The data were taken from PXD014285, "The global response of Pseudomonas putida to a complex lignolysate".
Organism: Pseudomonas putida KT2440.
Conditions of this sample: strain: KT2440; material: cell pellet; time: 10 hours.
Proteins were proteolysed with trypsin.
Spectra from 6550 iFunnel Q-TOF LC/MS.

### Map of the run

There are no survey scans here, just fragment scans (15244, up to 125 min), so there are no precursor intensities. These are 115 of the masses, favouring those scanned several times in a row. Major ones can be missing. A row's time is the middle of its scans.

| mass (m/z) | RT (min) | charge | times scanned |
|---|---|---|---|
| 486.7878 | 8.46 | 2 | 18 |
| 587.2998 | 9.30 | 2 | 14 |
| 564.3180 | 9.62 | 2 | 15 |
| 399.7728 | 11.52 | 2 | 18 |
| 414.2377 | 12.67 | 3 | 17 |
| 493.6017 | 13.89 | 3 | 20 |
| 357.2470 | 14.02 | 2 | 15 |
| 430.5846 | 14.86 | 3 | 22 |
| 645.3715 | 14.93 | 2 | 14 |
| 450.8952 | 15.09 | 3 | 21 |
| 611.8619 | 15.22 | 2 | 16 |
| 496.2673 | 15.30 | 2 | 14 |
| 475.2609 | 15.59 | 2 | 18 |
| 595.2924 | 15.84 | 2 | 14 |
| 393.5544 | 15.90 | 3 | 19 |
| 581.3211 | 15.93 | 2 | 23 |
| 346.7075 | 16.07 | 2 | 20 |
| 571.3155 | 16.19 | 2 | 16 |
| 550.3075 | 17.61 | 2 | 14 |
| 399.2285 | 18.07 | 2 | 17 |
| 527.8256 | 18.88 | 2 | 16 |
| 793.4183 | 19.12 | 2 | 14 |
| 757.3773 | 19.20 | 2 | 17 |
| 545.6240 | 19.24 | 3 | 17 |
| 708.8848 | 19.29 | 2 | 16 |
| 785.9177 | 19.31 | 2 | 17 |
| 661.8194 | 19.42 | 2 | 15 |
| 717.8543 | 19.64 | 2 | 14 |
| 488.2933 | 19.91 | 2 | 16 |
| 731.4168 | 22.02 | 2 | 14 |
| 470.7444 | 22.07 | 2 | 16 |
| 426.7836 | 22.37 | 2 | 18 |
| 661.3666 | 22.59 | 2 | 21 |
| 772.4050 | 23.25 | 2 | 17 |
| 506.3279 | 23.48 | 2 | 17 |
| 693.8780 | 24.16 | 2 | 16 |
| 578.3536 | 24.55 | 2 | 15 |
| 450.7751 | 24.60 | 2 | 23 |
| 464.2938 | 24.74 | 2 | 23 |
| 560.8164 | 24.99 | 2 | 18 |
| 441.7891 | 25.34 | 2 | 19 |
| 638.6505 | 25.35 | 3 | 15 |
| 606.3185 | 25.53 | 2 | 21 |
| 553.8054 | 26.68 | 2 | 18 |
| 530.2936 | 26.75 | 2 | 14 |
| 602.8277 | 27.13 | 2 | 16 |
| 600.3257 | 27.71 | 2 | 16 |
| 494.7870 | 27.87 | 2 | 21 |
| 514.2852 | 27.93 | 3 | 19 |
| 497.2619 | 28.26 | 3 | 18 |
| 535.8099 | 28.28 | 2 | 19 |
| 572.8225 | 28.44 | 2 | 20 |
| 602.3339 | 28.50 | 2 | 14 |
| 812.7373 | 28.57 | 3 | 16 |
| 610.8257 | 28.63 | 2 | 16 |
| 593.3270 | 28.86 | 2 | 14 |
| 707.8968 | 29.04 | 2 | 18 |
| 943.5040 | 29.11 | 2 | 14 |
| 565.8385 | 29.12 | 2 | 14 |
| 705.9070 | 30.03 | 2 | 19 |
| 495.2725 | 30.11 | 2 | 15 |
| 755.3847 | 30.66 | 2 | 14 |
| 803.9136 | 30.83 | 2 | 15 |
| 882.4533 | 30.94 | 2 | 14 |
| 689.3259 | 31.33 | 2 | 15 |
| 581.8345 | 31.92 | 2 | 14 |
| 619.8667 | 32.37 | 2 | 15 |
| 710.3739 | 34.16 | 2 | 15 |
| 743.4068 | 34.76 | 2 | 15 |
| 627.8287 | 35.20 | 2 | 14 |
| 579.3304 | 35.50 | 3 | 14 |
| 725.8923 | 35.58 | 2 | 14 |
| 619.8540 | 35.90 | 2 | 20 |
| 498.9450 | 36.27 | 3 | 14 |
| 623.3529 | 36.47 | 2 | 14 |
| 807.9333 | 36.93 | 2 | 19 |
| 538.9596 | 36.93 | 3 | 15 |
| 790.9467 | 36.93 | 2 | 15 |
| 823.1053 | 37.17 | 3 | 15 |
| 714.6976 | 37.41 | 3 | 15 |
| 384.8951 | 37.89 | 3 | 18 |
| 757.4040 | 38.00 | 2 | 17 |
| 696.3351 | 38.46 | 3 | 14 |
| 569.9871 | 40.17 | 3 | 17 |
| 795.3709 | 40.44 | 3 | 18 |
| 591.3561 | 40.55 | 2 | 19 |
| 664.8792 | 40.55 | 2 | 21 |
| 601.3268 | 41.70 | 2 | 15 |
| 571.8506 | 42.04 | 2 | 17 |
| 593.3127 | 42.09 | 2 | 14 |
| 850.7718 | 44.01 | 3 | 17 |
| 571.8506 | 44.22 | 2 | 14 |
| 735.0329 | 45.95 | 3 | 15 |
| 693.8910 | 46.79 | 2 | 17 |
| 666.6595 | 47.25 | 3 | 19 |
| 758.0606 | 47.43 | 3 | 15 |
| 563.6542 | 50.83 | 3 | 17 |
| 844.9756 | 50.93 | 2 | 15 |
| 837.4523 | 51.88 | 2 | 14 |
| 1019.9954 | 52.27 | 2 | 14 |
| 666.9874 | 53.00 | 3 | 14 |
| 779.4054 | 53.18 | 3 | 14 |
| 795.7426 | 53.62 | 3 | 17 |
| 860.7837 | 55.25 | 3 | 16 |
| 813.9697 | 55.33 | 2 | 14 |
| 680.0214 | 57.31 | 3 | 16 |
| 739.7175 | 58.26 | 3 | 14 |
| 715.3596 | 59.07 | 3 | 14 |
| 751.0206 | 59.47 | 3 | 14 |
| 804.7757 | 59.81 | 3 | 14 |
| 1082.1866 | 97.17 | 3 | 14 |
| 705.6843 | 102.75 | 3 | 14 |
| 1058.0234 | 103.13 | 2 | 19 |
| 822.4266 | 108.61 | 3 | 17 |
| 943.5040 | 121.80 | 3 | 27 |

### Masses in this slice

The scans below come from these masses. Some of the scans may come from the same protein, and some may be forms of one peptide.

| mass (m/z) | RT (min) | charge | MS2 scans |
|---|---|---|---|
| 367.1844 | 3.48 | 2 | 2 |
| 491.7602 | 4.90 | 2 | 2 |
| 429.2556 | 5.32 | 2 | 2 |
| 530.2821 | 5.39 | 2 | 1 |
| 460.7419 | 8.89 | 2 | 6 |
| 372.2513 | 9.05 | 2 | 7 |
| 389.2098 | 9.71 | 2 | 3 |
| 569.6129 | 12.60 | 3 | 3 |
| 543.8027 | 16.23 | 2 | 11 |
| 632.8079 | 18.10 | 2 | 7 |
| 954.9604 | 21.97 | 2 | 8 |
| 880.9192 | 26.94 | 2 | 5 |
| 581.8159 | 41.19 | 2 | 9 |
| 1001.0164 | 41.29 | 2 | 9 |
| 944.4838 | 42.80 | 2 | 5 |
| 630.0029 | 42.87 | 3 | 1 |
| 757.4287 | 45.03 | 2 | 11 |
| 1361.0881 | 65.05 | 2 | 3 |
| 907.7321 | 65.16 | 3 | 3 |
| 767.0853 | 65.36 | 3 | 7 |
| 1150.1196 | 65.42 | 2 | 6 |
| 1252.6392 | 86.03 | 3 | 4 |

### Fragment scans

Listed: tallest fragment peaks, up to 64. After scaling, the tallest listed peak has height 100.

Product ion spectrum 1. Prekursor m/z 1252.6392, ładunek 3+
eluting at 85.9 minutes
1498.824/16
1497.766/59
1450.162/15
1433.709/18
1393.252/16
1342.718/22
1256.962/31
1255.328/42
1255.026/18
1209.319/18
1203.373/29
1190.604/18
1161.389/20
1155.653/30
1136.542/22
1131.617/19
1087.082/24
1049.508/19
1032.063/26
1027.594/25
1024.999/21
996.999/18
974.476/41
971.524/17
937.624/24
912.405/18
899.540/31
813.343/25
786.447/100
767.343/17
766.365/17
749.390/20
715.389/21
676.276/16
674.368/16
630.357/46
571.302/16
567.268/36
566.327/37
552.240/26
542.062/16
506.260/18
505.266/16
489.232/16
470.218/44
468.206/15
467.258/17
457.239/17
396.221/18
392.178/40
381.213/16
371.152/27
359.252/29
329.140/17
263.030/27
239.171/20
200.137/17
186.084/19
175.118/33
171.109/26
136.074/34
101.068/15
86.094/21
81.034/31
Plausible peptides: {"DLYLPGTDVPAQYFLPANALVGVADGAQIGVGDVIAR": "fairly high"}
From: DNA-directed RNA polymerase subunit beta' (rpoC, Q88QP1)
Identified fragments: L/I immonium 86.094, Y immonium 136.074, y1 175.118, b3 392.178, internal VPAQ 396.221, internal PANAL 467.258, b4 505.266, internal PANALV 566.327, y6 630.357, y16(2+) 749.390, y8 786.447, y9 899.540, b9 974.476, y10 1027.594, y22(2+) 1032.063, y12 1155.653, b13 1433.709, y30(2+) 1498.824

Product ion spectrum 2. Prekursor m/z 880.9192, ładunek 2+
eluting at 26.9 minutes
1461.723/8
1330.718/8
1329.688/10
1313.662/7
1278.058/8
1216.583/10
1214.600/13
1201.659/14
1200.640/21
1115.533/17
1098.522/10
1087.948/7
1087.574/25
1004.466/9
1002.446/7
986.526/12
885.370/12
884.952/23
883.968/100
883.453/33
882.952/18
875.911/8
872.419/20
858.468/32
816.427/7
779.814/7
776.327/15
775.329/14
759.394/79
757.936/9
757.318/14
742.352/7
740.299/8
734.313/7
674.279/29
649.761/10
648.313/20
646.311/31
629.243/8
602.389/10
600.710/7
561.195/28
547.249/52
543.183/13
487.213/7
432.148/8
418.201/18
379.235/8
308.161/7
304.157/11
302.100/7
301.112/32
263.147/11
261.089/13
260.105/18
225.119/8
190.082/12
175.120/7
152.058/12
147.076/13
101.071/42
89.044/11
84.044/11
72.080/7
Plausible peptides: {"GDQMELTQVLVENER": "high"}
From: DNA-directed RNA polymerase subunit beta' (rpoC, Q88QP1)
Identified fragments: V immonium 72.080, E-18 immonium 84.044, Q immonium 101.071, y1 175.120, internal QM 260.105, internal ME 261.089, b3 301.112, y2 304.157, y3 418.201, b4 432.148, b5-18 543.183, y4 547.249, b5 561.195, y5 646.311, b6 674.279, b7-18 757.318, y6 759.394, b7 775.329, y7 858.468, precursor-17(2+) 872.419, b8-18 885.370, y8 986.526, b9 1002.446, y9 1087.574, b10-17 1098.522, b10 1115.533, y10 1200.640, b11 1214.600, y11 1329.688

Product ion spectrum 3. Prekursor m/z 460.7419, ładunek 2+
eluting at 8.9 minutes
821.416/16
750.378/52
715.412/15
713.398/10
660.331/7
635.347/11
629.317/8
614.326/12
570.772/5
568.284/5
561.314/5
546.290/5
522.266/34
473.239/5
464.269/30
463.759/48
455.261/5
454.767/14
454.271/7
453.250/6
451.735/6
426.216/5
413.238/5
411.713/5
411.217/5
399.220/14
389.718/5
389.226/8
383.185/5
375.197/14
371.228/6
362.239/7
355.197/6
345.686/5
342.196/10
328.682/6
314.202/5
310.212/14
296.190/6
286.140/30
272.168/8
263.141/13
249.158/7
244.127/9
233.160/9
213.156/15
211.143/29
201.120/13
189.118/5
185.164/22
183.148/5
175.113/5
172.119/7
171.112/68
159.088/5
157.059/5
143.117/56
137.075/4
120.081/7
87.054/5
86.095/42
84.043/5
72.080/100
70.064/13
Plausible peptides: {"VADLFEAR": "high"}
From: DNA-directed RNA polymerase subunit beta' (rpoC, Q88QP1)
Identified fragments: V immonium 72.080, E-18 immonium 84.043, L/I immonium 86.095, F immonium 120.081, a2 143.117, b2 171.112, b3 286.140, a4 371.228, y3 375.197, b4 399.220, y7(2+) 411.217, precursor-18(2+) 451.735, y4 522.266, b5 546.290, y5 635.347, y6 750.378, y7 821.416

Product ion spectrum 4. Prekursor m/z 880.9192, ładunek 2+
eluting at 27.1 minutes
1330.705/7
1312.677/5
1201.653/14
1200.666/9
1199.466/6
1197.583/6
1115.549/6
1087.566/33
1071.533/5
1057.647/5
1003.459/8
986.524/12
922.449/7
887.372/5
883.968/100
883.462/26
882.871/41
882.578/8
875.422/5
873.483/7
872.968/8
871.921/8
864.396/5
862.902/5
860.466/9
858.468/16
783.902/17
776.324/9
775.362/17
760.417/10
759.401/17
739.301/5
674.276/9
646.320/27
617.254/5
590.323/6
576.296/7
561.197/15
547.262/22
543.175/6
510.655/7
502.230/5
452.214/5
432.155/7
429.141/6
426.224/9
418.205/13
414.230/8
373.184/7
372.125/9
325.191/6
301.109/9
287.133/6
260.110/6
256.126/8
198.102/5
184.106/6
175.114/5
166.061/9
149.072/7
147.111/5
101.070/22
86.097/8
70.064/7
The same precursor as scan 2 and at about the same time. Recurring here: scan 2's b10, y3, y5, y6, y7, y8, y9 and y10.
Plausible peptides: {"GDQMELTQVLVENER": "high"}
From: DNA-directed RNA polymerase subunit beta' (rpoC, Q88QP1)
Identified fragments: L/I immonium 86.097, Q immonium 101.070, y2-17 287.133, b3 301.109, y3 418.205, b4 432.155, internal QMEL 502.230, b5 561.197, y5 646.320, b6 674.276, y6 759.401, y7 858.468, precursor-18(2+) 871.921, y8 986.524, y9 1087.566, b10 1115.549, b11-17 1197.583, y10 1200.666, y11-17 1312.677

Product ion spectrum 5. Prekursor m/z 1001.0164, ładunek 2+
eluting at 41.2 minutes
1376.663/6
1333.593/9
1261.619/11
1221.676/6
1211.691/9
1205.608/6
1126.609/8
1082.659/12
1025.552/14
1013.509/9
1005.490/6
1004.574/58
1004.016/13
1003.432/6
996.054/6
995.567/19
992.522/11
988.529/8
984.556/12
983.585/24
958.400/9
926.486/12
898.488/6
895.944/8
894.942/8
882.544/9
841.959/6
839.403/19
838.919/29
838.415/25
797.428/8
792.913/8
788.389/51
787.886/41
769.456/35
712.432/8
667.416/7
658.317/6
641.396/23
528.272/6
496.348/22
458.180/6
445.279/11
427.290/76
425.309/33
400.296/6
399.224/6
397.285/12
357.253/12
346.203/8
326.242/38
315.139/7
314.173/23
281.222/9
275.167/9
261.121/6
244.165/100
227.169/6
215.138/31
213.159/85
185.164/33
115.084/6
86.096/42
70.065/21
Plausible peptides: {"LVITPTDGSEPYEELIPK": "high"}
From: DNA-directed RNA polymerase subunit beta' (rpoC, Q88QP1)
Identified fragments: P immonium 70.065, L/I immonium 86.096, a2 185.164, b2 213.159, internal IT 215.138, y2 244.165, internal PY 261.121, b3 326.242, y3 357.253, b4 427.290, y14(2+) 787.886, y14(2+)+i 788.389, b8 797.428, y15(2+) 838.415, y15(2+)+i 838.919, y16(2+) 894.942, y8 988.529, precursor-17(2+) 992.522, b10 1013.509, y11 1261.619, y12 1376.663

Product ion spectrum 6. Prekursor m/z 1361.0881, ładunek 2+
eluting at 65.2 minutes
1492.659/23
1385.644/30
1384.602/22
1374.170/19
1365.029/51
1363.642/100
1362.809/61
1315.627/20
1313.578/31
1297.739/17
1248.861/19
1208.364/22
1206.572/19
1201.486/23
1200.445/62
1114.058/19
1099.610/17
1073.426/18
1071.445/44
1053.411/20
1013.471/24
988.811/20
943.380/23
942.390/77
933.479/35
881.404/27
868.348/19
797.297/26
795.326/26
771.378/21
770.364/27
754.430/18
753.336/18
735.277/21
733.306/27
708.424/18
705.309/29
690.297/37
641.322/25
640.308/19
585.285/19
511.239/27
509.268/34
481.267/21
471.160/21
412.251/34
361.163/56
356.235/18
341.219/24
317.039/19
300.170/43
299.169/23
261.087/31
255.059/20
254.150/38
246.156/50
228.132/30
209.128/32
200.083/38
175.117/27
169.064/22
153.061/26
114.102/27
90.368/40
Plausible peptides: {"GQLLNDEQYFEALEEFGDDFDAR": "high"}
From: DNA-directed RNA polymerase subunit beta' (rpoC, Q88QP1)
Identified fragments: b2-17 169.064, y1 175.117, y2 246.156, b3 299.169, internal LLN 341.219, b4 412.251, b5-17 509.268, b6 641.322, b7-17 753.336, b7 770.364, y7 795.326, b8-17 881.404, y8 942.390, y9-18 1053.411, y9 1071.445, y11 1313.578, y12 1384.602

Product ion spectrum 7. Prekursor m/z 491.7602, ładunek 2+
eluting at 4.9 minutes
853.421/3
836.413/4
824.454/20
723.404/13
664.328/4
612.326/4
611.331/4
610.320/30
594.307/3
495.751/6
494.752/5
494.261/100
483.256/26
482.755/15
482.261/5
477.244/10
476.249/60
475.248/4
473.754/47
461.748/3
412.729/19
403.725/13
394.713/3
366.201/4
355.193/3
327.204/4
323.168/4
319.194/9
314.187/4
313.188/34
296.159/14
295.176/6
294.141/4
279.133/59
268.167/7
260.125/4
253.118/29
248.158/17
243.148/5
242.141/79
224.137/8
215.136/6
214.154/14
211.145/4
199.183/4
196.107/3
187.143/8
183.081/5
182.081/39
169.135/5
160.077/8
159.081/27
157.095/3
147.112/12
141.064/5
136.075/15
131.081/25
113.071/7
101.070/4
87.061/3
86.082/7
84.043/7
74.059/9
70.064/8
Plausible peptides: {"GTTLQYATK": "high"}
From: Small ribosomal subunit protein uS5 (rpsE, Q88QL8)
Identified fragments: T immonium 74.059, Q-17 immonium 84.043, Q immonium 101.070, a2 131.081, Y immonium 136.075, b2-18 141.064, y1 147.112, y2 248.158, b3 260.125, y3 319.194, b4-18 355.193, y7-18(2+) 403.725, y7(2+) 412.729, internal LQYA 476.249, y4 482.261, precursor-18(2+) 482.755, precursor-17(2+) 483.256, y5 610.320, b6 664.328, y6 723.404, y7 824.454, b8 836.413

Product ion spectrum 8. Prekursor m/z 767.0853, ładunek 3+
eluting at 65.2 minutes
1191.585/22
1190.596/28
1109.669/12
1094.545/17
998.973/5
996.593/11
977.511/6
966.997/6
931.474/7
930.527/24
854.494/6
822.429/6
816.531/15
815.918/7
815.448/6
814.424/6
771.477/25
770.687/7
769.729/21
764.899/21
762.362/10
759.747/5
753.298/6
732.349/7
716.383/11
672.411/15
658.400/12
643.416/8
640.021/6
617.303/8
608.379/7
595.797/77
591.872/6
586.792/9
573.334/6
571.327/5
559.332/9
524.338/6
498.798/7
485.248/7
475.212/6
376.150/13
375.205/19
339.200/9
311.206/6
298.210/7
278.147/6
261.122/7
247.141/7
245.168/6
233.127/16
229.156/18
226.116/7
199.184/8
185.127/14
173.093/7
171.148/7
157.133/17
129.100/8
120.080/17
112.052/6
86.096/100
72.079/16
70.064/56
Plausible peptides: {"ALLFQVVPAGLPYDVVNQPMK": "high"}
From: DNA-directed RNA polymerase subunit beta' (rpoC, Q88QP1)
Identified fragments: P immonium 70.064, V immonium 72.079, L/I immonium 86.096, F immonium 120.080, a2 157.133, b2 185.127, internal QP 226.116, y2-17 261.122, b3 298.210, internal PAGL 339.200, y3 375.205, internal PYD 376.150, b5 573.334, y10-18(2+) 586.792, y10(2+) 595.797, y5 617.303, b6 672.411, y6 716.383, y14(2+) 764.899, b7 771.477, y15(2+) 814.424, y7 815.448, b10 996.593, b11 1109.669, y10 1190.596

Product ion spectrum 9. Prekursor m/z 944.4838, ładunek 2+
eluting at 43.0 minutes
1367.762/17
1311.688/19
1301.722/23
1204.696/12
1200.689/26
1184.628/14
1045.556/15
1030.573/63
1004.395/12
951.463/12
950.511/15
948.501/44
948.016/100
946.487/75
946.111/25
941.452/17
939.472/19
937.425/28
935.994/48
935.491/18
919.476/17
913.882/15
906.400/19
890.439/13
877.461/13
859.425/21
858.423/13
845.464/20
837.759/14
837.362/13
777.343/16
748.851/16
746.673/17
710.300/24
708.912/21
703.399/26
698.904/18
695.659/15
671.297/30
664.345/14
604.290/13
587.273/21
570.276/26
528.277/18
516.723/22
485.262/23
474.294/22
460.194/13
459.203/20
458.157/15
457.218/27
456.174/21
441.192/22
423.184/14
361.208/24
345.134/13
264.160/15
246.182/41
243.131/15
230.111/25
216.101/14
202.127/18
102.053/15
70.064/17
Plausible peptides: {"QTDELTGLTNIEVLDVK": "fairly high"}
From: DNA-directed RNA polymerase subunit beta' (rpoC, Q88QP1)
Identified fragments: b2 230.111, y2 246.182, b3 345.134, y3 361.208, b4-18 456.174, y4 474.294, b5 587.273, b6-17 671.297, y13-18(2+) 698.904, b8 858.423, precursor-18(2+) 935.491, precursor-17(2+) 935.994, b9-18 941.452, y9 1030.573, y11 1200.689, y12 1301.722

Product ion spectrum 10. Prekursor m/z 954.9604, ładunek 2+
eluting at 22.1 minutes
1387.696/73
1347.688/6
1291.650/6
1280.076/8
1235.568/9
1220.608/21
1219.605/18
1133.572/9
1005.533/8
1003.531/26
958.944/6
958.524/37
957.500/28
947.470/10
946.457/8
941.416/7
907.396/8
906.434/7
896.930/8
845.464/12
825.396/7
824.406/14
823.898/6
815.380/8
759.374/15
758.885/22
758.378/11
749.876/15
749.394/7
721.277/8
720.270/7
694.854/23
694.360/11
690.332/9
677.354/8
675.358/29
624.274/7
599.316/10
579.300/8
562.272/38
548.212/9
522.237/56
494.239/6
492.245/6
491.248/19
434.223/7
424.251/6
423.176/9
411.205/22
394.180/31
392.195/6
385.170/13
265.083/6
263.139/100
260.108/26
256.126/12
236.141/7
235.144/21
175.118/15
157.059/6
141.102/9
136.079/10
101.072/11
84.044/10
Plausible peptides: {"VYMQPASEGTGIIAGGAMR": "high"}
From: Small ribosomal subunit protein uS5 (rpsE, Q88QL8)
Identified fragments: E-18 immonium 84.044, Y immonium 136.079, y1 175.118, a2 235.144, internal PAS 256.126, b2 263.139, internal PASE 385.170, b3 394.180, y4 434.223, y5 491.248, a4 494.239, b4 522.237, y6 562.272, y7 675.358, b6 690.332, y15(2+) 694.360, y16-17(2+) 749.876, y16(2+) 758.378, y17-17(2+) 815.380, y17(2+) 823.898, y9 845.464, y18-17(2+) 896.930, precursor-17(2+) 946.457, y11 1003.531, y13 1219.605, y13+i 1220.608, y15 1387.696

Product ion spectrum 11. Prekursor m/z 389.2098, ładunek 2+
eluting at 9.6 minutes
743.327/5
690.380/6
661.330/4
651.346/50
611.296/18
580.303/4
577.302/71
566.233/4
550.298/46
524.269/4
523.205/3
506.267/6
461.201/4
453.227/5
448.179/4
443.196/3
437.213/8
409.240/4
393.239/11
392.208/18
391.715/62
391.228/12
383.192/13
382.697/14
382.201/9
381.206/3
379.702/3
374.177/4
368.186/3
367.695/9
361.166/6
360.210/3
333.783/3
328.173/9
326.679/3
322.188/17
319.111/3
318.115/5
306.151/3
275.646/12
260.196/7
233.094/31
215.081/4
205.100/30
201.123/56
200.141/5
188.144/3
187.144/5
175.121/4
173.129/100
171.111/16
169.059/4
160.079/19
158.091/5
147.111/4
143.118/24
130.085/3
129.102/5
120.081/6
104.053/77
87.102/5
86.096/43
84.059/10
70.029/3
Plausible peptides: {"SLADMIK": "medium"}
From: DNA-directed RNA polymerase subunit beta' (rpoC, Q88QP1), if the peptide is right
Identified fragments: L/I immonium 86.096, M immonium 104.053, y1-18 129.102, y1-17 130.085, y1 147.111, a2 173.129, b2 201.123, y2 260.196, y4 506.267, y5 577.302, y6 690.380

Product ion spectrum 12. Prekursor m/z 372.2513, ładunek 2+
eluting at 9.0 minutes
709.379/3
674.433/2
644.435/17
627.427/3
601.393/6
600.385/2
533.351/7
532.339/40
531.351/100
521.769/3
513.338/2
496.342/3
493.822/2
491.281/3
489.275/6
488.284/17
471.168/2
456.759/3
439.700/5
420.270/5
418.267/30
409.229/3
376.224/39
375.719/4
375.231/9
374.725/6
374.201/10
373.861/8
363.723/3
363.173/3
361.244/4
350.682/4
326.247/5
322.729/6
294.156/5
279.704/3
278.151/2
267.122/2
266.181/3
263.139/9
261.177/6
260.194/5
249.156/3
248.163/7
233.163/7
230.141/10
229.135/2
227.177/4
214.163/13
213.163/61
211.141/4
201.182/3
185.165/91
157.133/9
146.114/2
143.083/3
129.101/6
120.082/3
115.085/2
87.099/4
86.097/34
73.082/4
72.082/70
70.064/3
Plausible peptides: {"VLLGITK": "fairly high"}
From: DNA-directed RNA polymerase subunit beta' (rpoC, Q88QP1)
Identified fragments: V immonium 72.082, L/I immonium 86.097, L/I immonium+i 87.099, y1-18 129.101, a2 185.165, b2 213.163, internal LL 227.177, y2 248.163, y5(2+) 266.181, b3 326.247, y3 361.244, y4 418.267, b5 496.342, y5-18 513.338, y5 531.351, y6 644.435

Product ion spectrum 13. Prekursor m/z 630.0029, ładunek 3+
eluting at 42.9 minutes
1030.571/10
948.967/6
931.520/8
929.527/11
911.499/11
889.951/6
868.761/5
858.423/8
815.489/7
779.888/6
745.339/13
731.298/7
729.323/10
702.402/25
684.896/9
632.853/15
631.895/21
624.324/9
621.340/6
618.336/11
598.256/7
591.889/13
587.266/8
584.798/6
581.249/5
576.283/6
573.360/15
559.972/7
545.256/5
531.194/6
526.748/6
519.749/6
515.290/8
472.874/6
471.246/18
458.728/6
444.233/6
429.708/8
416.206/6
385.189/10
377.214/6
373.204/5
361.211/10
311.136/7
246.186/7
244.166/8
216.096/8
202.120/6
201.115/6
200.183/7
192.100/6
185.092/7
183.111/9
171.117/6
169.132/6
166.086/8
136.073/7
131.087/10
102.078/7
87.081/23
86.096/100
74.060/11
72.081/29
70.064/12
Same neutral mass as scan 9, at another charge and at about the same time. The peaks in common include scan 9's b5, b8, y3 and y9.
Plausible peptides: {"QTDELTGLTNIEVLDVK": "fairly high"}
From: DNA-directed RNA polymerase subunit beta' (rpoC, Q88QP1)
Identified fragments: V immonium 72.081, y1(2+) 74.060, L/I immonium 86.096, a2 202.120, y3 361.211, y14(3+) 515.290, y5 573.360, b5 587.266, precursor-17(3+) 624.324, y6 702.402, b7 745.339, y7 815.489, b8 858.423, y8 929.527, y9 1030.571

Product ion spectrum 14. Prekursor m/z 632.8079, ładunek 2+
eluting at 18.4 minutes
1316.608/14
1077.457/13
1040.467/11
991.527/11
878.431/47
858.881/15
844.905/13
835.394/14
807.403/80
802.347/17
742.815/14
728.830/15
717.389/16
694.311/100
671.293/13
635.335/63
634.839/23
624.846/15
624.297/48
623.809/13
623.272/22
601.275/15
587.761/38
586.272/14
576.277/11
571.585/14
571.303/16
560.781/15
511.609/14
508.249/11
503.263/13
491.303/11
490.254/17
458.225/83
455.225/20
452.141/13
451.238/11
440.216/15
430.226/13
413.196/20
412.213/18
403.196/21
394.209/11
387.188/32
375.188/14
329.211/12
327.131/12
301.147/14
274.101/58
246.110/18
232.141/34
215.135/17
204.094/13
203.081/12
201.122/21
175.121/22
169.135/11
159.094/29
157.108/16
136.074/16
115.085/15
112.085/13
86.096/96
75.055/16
Plausible peptides: {"SGELAIADEFGR": "high"}
From: DNA-directed RNA polymerase subunit beta' (rpoC, Q88QP1)
Identified fragments: L/I immonium 86.096, R-17 immonium 112.085, y1-18 157.108, y1 175.121, y2 232.141, a3 246.110, b3 274.101, b4 387.188, a5 430.226, b5-18 440.216, b5 458.225, y4 508.249, y10(2+) 560.781, b6 571.303, y5 623.272, precursor-18(2+) 623.809, precursor-17(2+) 624.297, y6 694.311, y7 807.403, y8 878.431, y9 991.527

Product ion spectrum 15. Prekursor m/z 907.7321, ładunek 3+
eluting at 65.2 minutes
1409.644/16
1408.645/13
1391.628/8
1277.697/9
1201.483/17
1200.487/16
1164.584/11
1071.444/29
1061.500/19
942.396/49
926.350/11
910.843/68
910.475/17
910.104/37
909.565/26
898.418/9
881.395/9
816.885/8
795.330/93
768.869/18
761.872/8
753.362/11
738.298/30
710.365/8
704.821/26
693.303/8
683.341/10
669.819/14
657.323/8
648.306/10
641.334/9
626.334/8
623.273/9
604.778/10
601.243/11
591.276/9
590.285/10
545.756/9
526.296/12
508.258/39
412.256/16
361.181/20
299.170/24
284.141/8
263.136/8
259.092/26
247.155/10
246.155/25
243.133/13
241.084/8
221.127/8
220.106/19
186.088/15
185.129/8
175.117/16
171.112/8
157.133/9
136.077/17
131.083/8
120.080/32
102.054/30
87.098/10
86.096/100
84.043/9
Same neutral mass as scan 6, at another charge and at about the same time. The peaks in common include scan 6's b3, b4, b6, y1, y2, y7, y8 and y9.
Plausible peptides: {"GQLLNDEQYFEALEEFGDDFDAR": "high"}
From: DNA-directed RNA polymerase subunit beta' (rpoC, Q88QP1)
Identified fragments: L/I immonium 86.096, L/I immonium+i 87.098, E immonium 102.054, F immonium 120.080, Y immonium 136.077, internal AL-28 157.133, y1 175.117, internal AL 185.129, b2 186.088, internal EE-18 241.084, internal LE 243.133, y2 246.155, internal EE 259.092, b3 299.170, y3 361.181, b4 412.256, y4 508.258, b5 526.296, y5 623.273, b6 641.334, y6 738.298, y7 795.330, b8-17 881.395, b8 898.418, y8 942.396, b9 1061.500, y9 1071.444, y10 1200.487, y10+i 1201.483, b12-17 1391.628, b12 1408.645, b12+i 1409.644

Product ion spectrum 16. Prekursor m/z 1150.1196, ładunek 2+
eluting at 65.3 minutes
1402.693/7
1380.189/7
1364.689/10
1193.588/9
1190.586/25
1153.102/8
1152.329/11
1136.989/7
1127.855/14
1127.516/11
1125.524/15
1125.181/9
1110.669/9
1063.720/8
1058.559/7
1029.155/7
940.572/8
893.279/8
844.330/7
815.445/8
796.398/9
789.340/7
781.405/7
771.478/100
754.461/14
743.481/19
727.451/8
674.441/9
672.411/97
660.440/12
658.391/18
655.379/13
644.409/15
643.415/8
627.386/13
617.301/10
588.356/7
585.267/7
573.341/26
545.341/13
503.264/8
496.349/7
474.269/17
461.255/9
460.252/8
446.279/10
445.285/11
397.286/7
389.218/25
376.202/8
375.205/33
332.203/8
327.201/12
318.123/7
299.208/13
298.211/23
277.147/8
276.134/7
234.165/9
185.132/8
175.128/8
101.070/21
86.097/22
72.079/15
Same neutral mass as scan 8, in a different charge state and at about the same time. The peaks in common include scan 8's b3, b5, b6, b7, y3, y5, y7 and y10.
Plausible peptides: {"ALLFQVVPAGLPYDVVNQPMK": "high"}
From: DNA-directed RNA polymerase subunit beta' (rpoC, Q88QP1)
Identified fragments: V immonium 72.079, L/I immonium 86.097, Q immonium 101.070, b2 185.132, internal FQ 276.134, b3 298.211, internal QVV 327.201, y3 375.205, internal LFQ 389.218, b4 445.285, internal FQVV 474.269, y4 503.264, a5 545.341, b5 573.341, y5 617.301, a6 644.409, b6-17 655.379, b6 672.411, a7 743.481, b7-17 754.461, b7 771.478, y7 815.445, y10 1190.586

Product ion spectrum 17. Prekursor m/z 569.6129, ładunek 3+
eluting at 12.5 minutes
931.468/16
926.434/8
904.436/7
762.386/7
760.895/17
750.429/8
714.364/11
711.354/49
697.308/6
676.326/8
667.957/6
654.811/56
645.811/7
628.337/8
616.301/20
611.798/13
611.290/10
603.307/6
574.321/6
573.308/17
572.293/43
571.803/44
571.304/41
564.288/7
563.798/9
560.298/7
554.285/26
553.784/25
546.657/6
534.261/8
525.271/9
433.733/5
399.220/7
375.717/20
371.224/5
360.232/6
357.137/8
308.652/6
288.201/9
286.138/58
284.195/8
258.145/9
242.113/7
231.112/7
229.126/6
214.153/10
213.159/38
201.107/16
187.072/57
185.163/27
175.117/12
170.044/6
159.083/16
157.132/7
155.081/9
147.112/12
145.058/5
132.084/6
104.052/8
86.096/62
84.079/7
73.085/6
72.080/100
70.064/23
Plausible peptides: {"GEVISDGPSDPHDILR": "high"}
From: DNA-directed RNA polymerase subunit beta' (rpoC, Q88QP1)
Identified fragments: P immonium 70.064, V immonium 72.080, V immonium+i 73.085, L/I immonium 86.096, internal GP 155.081, y1 175.117, internal VI-28 185.163, b2 187.072, internal VI 213.159, internal GPS 242.113, a3 258.145, b3 286.138, y2 288.201, internal SDGP 357.137, y6(2+) 375.717, b4 399.220, y9(2+) 525.271, y10(2+) 553.784, y10(2+)+i 554.285, y11(2+) 611.290, y12-18(2+) 645.811, y12(2+) 654.811, y13(2+) 711.354, y6 750.429, y14(2+) 760.895

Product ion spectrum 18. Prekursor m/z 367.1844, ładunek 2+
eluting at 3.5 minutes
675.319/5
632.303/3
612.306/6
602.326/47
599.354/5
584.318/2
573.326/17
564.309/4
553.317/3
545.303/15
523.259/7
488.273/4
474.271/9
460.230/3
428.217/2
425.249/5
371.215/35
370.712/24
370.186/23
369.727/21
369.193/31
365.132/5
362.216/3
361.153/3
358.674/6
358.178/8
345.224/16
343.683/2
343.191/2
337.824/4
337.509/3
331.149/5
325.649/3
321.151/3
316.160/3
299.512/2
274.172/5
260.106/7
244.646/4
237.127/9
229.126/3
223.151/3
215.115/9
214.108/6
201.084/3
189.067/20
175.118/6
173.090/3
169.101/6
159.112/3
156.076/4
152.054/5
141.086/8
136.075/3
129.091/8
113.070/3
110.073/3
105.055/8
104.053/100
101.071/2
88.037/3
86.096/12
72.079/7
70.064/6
Plausible peptides: {"MGAEAVR": "high"}
From: DNA-directed RNA polymerase subunit beta' (rpoC, Q88QP1)
Identified fragments: V immonium 72.079, M immonium 104.053, M immonium+i 105.055, y1 175.118, b2 189.067, y4-17(2+) 229.126, b3 260.106, y3 345.224, precursor-18(2+) 358.178, precursor-17(2+) 358.674, y4 474.271, y5 545.303, y6-18 584.318, y6 602.326

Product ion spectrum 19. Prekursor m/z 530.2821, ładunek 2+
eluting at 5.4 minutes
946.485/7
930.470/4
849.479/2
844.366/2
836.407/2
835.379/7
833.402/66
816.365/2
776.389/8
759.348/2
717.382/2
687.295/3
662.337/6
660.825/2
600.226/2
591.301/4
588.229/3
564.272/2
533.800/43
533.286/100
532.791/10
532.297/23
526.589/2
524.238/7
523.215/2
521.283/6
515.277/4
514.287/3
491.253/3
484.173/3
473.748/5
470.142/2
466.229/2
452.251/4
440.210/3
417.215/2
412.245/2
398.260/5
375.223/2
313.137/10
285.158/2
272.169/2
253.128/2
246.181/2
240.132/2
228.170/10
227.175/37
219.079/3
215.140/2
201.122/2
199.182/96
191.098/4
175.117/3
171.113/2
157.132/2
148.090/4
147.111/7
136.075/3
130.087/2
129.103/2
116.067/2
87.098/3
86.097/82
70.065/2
Plausible peptides: {"IIGNATDEVK": "high"}
From: DNA-directed RNA polymerase subunit beta' (rpoC, Q88QP1)
Identified fragments: L/I immonium 86.097, y1-18 129.103, y1-17 130.087, y1 147.111, internal IG 171.113, a2 199.182, b2 227.175, y2-18 228.170, y2 246.181, internal IGN 285.158, y3 375.223, b5-17 452.251, y9(2+) 473.748, precursor-18(2+) 521.283, y5 591.301, y6 662.337, y7-17 759.348, y7 776.389, y8-17 816.365, y8 833.402, y9 946.485

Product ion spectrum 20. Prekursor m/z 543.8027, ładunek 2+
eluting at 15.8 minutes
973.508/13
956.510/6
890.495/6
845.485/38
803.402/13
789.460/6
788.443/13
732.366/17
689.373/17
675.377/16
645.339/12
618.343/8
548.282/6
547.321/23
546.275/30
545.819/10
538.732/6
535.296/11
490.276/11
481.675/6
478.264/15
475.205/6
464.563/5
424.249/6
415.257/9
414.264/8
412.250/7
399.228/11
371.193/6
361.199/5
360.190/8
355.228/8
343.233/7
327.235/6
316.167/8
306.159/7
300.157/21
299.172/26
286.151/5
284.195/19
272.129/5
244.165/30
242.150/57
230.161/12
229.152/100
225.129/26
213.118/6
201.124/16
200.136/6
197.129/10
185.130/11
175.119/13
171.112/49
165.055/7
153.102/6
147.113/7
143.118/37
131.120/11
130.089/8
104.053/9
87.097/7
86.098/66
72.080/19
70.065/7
Plausible peptides: {"IGLASPEMIR": "fairly high"}
From: DNA-directed RNA polymerase subunit beta' (rpoC, Q88QP1)
Identified fragments: P immonium 70.065, L/I immonium 86.098, M immonium 104.053, a2 143.118, b2-18 153.102, b2 171.112, y1 175.119, internal GLA 242.150, b3 284.195, a4 327.235, b4 355.228, b5-18 424.249, y4 548.282, y5 645.339, y6 732.366, y7 803.402, y9 973.508

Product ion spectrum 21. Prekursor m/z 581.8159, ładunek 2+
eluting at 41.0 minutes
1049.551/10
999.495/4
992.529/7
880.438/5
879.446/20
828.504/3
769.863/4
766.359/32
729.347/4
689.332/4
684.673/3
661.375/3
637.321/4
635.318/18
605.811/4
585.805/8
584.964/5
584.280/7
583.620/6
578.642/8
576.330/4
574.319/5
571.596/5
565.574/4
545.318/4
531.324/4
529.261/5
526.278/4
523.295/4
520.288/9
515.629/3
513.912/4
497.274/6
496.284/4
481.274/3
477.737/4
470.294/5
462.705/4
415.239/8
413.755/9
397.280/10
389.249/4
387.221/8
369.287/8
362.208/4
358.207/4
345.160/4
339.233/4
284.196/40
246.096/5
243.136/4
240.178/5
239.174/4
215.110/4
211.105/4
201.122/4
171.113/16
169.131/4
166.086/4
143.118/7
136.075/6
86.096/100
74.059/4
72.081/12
Plausible peptides: {"IGLLMDMTLR": "high"}
From: DNA-directed RNA polymerase subunit beta' (rpoC, Q88QP1)
Identified fragments: T immonium 74.059, L/I immonium 86.096, a2 143.118, b2 171.113, b3 284.196, a4 369.287, y3 389.249, b4 397.280, internal GLLM 415.239, y4 520.288, y5 635.318, y6 766.359, y7 879.446, y8 992.529, y9 1049.551

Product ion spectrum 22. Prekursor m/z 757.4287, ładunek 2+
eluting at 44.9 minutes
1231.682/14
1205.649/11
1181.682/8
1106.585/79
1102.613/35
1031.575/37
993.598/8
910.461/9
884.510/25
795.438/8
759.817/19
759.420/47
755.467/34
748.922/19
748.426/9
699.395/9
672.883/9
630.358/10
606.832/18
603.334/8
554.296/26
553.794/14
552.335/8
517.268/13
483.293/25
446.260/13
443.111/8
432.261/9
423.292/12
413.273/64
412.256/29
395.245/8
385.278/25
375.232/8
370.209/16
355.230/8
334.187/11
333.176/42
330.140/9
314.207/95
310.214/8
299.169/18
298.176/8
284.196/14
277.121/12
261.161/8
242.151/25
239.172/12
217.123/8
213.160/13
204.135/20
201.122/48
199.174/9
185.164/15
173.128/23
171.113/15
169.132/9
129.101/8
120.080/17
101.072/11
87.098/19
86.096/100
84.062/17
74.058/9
Plausible peptides: {"LGIQAFEPVLIEGK": "high"}
From: DNA-directed RNA polymerase subunit beta' (rpoC, Q88QP1)
Identified fragments: L/I immonium 86.096, L/I immonium+i 87.098, Q immonium 101.072, F immonium 120.080, y1-18 129.101, b2 171.113, y2 204.135, b3 284.196, internal GIQ 299.169, internal PVL 310.214, y3 333.176, internal GIQA 370.209, b4 412.256, y4 446.260, b5 483.293, internal PVLIE 552.335, y11-18(2+) 606.832, b6 630.358, precursor-18(2+) 748.426, precursor-17(2+) 748.922, y7 755.467, y8 884.510, y9 1031.575, y10 1102.613, b11 1181.682

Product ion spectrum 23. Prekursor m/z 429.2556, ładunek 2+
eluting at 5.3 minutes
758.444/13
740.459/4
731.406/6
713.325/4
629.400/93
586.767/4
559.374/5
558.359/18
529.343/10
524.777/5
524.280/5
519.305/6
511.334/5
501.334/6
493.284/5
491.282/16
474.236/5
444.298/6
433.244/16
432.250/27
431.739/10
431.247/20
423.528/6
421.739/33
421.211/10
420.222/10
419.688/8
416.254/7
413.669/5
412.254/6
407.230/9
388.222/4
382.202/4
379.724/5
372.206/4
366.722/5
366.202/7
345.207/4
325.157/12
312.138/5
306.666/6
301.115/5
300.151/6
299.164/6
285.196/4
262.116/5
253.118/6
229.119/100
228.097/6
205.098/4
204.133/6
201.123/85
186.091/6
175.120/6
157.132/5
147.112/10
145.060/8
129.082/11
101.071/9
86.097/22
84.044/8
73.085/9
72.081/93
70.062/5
Plausible peptides: {"VEAGAIVAK": "fairly high"}
From: DNA-directed RNA polymerase subunit beta' (rpoC, Q88QP1)
Identified fragments: V immonium 72.081, V immonium+i 73.085, E-18 immonium 84.044, L/I immonium 86.097, y1 147.112, a2 201.123, b2 229.119, b3 300.151, y8(2+) 379.724, y5 501.334, y6 558.359, y7 629.400, y8 758.444

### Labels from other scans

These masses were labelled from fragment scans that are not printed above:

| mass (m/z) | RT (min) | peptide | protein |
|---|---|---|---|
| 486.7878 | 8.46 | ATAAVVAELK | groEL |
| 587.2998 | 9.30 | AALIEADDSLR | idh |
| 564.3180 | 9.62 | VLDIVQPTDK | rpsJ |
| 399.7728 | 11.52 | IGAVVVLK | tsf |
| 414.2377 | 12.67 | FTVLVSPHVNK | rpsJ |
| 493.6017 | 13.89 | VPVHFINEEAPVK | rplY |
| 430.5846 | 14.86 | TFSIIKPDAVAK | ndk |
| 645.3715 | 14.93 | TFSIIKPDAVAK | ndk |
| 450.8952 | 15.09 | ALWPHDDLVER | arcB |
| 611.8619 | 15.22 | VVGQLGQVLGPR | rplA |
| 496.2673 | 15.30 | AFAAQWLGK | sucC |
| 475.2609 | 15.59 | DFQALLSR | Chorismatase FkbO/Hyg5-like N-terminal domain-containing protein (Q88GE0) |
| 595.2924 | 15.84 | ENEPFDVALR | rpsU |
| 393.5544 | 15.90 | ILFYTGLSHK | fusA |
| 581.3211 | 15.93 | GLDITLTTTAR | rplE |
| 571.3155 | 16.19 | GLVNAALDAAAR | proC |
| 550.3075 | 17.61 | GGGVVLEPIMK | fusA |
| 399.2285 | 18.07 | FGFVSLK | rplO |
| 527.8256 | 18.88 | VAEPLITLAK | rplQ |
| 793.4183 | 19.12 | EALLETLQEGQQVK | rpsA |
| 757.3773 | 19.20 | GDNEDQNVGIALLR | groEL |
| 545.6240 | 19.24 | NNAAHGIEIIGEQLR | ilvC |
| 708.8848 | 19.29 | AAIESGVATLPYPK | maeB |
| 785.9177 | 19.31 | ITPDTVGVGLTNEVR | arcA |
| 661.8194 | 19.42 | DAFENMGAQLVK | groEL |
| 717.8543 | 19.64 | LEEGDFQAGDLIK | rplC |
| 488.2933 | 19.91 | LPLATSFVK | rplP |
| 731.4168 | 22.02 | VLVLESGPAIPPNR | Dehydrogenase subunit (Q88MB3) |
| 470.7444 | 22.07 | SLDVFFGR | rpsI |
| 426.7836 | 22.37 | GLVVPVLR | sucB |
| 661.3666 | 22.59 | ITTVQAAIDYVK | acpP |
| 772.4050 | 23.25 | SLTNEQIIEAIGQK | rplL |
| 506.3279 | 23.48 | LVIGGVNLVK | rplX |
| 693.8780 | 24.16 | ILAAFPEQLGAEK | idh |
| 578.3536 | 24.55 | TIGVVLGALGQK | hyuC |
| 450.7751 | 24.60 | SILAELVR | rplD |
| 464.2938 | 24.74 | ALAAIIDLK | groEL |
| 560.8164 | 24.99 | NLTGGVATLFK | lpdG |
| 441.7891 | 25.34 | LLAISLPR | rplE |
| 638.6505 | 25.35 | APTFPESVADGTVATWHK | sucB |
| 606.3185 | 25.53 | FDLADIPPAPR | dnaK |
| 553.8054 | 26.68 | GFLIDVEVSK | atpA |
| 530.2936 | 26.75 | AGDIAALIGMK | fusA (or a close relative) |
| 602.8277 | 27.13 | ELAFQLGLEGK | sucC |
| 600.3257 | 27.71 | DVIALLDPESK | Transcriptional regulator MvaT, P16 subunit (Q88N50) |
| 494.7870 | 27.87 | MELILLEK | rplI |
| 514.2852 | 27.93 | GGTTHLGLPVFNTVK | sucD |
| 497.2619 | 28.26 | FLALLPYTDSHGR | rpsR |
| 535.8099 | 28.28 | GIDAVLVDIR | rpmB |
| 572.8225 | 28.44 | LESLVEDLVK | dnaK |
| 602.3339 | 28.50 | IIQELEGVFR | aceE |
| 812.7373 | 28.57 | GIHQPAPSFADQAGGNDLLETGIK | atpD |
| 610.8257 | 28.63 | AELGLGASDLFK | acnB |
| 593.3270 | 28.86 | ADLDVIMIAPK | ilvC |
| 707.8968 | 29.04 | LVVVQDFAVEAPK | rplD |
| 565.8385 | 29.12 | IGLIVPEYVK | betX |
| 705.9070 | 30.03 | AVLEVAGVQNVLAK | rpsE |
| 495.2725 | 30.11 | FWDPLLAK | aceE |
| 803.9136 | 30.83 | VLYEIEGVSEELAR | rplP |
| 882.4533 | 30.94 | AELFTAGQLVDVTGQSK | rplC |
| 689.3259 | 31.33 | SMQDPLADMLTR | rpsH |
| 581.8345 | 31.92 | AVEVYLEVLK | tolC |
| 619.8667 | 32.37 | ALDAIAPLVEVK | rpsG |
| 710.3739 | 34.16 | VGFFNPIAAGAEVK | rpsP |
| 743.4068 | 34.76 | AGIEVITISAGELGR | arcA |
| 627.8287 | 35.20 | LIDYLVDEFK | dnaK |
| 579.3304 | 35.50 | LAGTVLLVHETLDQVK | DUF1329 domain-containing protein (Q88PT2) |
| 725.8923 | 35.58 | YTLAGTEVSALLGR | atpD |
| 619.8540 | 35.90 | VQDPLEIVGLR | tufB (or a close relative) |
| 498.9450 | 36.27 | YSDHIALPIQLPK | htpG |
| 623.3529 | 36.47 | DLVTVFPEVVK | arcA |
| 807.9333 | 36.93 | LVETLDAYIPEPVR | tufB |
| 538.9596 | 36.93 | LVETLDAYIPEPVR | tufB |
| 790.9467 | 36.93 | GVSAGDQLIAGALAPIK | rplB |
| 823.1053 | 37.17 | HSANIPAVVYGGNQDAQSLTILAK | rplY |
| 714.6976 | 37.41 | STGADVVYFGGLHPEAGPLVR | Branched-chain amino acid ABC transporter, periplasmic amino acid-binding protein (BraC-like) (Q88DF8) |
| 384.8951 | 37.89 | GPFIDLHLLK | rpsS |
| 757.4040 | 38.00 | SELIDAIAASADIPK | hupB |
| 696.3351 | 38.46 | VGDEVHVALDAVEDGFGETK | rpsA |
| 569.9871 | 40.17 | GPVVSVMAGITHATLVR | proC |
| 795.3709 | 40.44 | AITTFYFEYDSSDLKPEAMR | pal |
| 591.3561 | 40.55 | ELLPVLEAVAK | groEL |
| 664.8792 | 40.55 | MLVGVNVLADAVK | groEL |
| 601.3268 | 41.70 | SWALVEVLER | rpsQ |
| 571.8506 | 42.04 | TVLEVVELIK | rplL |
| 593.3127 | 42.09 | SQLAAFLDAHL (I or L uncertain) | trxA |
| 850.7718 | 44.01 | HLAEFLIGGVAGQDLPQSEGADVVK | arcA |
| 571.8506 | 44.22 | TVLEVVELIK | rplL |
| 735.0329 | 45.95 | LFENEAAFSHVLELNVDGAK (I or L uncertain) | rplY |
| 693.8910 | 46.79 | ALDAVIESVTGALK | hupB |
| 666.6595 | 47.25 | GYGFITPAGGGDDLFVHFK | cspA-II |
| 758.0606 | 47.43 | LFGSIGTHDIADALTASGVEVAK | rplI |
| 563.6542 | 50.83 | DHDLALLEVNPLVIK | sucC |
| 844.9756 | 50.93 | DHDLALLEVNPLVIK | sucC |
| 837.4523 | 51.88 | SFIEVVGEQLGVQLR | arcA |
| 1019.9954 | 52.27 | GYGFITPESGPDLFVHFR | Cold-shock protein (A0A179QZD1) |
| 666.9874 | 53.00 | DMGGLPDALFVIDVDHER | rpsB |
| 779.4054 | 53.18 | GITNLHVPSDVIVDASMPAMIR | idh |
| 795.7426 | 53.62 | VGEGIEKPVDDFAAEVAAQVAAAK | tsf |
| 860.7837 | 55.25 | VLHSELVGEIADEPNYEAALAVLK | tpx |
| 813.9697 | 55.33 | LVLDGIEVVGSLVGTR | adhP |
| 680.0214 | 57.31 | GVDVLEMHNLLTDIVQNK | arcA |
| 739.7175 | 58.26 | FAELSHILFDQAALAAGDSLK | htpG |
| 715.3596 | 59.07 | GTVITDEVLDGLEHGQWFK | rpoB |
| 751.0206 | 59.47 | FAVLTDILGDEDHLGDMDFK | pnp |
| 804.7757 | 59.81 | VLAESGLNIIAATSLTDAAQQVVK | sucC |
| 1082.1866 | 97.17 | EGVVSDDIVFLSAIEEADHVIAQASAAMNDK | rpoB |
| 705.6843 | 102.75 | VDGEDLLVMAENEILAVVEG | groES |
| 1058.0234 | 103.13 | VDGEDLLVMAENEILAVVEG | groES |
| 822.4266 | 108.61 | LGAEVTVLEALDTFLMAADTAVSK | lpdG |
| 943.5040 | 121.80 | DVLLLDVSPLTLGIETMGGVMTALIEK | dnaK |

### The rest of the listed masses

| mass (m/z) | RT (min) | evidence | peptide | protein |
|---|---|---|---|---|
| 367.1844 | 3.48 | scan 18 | MGAEAVR | rpoC |
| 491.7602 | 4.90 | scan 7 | GTTLQYATK | rpsE |
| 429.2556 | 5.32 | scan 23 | VEAGAIVAK | rpoC |
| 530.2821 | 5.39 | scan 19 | IIGNATDEVK | rpoC |
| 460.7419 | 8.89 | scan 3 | VADLFEAR | rpoC |
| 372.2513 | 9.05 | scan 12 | VLLGITK | rpoC |
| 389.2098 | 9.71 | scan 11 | SLADMIK (uncertain) | rpoC, if the peptide is right |
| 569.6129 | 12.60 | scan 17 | GEVISDGPSDPHDILR | rpoC |
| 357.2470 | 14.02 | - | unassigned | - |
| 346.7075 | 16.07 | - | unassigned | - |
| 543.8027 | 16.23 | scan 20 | IGLASPEMIR | rpoC |
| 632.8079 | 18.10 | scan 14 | SGELAIADEFGR | rpoC |
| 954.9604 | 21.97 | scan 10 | VYMQPASEGTGIIAGGAMR | rpsE |
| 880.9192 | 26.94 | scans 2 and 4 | GDQMELTQVLVENER | rpoC |
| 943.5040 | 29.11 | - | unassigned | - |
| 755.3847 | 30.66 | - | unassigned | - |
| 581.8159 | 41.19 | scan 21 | IGLLMDMTLR | rpoC |
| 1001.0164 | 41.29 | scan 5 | LVITPTDGSEPYEELIPK | rpoC |
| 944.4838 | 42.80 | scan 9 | QTDELTGLTNIEVLDVK | rpoC |
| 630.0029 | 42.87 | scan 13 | QTDELTGLTNIEVLDVK | rpoC |
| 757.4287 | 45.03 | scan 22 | LGIQAFEPVLIEGK | rpoC |
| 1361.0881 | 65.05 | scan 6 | GQLLNDEQYFEALEEFGDDFDAR | rpoC |
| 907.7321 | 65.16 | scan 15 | GQLLNDEQYFEALEEFGDDFDAR | rpoC |
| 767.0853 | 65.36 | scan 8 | ALLFQVVPAGLPYDVVNQPMK | rpoC |
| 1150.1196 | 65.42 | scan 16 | ALLFQVVPAGLPYDVVNQPMK | rpoC |
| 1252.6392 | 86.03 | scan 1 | DLYLPGTDVPAQYFLPANALVGVADGAQIGVGDVIAR | rpoC |

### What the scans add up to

- Scans 1, 2, 3, 4, 5, 6, 8, 9, 12, 13, 14, 15, 16, 17, 18, 19, 20, 21, 22 and 23: 16 peptides of DNA-directed RNA polymerase subunit beta' (rpoC, Q88QP1). These scans cover residues 22-31, 124-133, 157-186, 432-445, 577-597, 653-662, 979-990, 1011-1019, 1049-1065, 1087-1123, 1141-1148, 1175-1192, 1207-1222, 1277-1291 and 1305-1311 of its 1399 residues. Scan 11 may belong here too.
- Scans 7 and 10: 2 peptides of Small ribosomal subunit protein uS5 (rpsE, Q88QL8). These scans cover residues 79-87 and 95-113 of its 166 residues.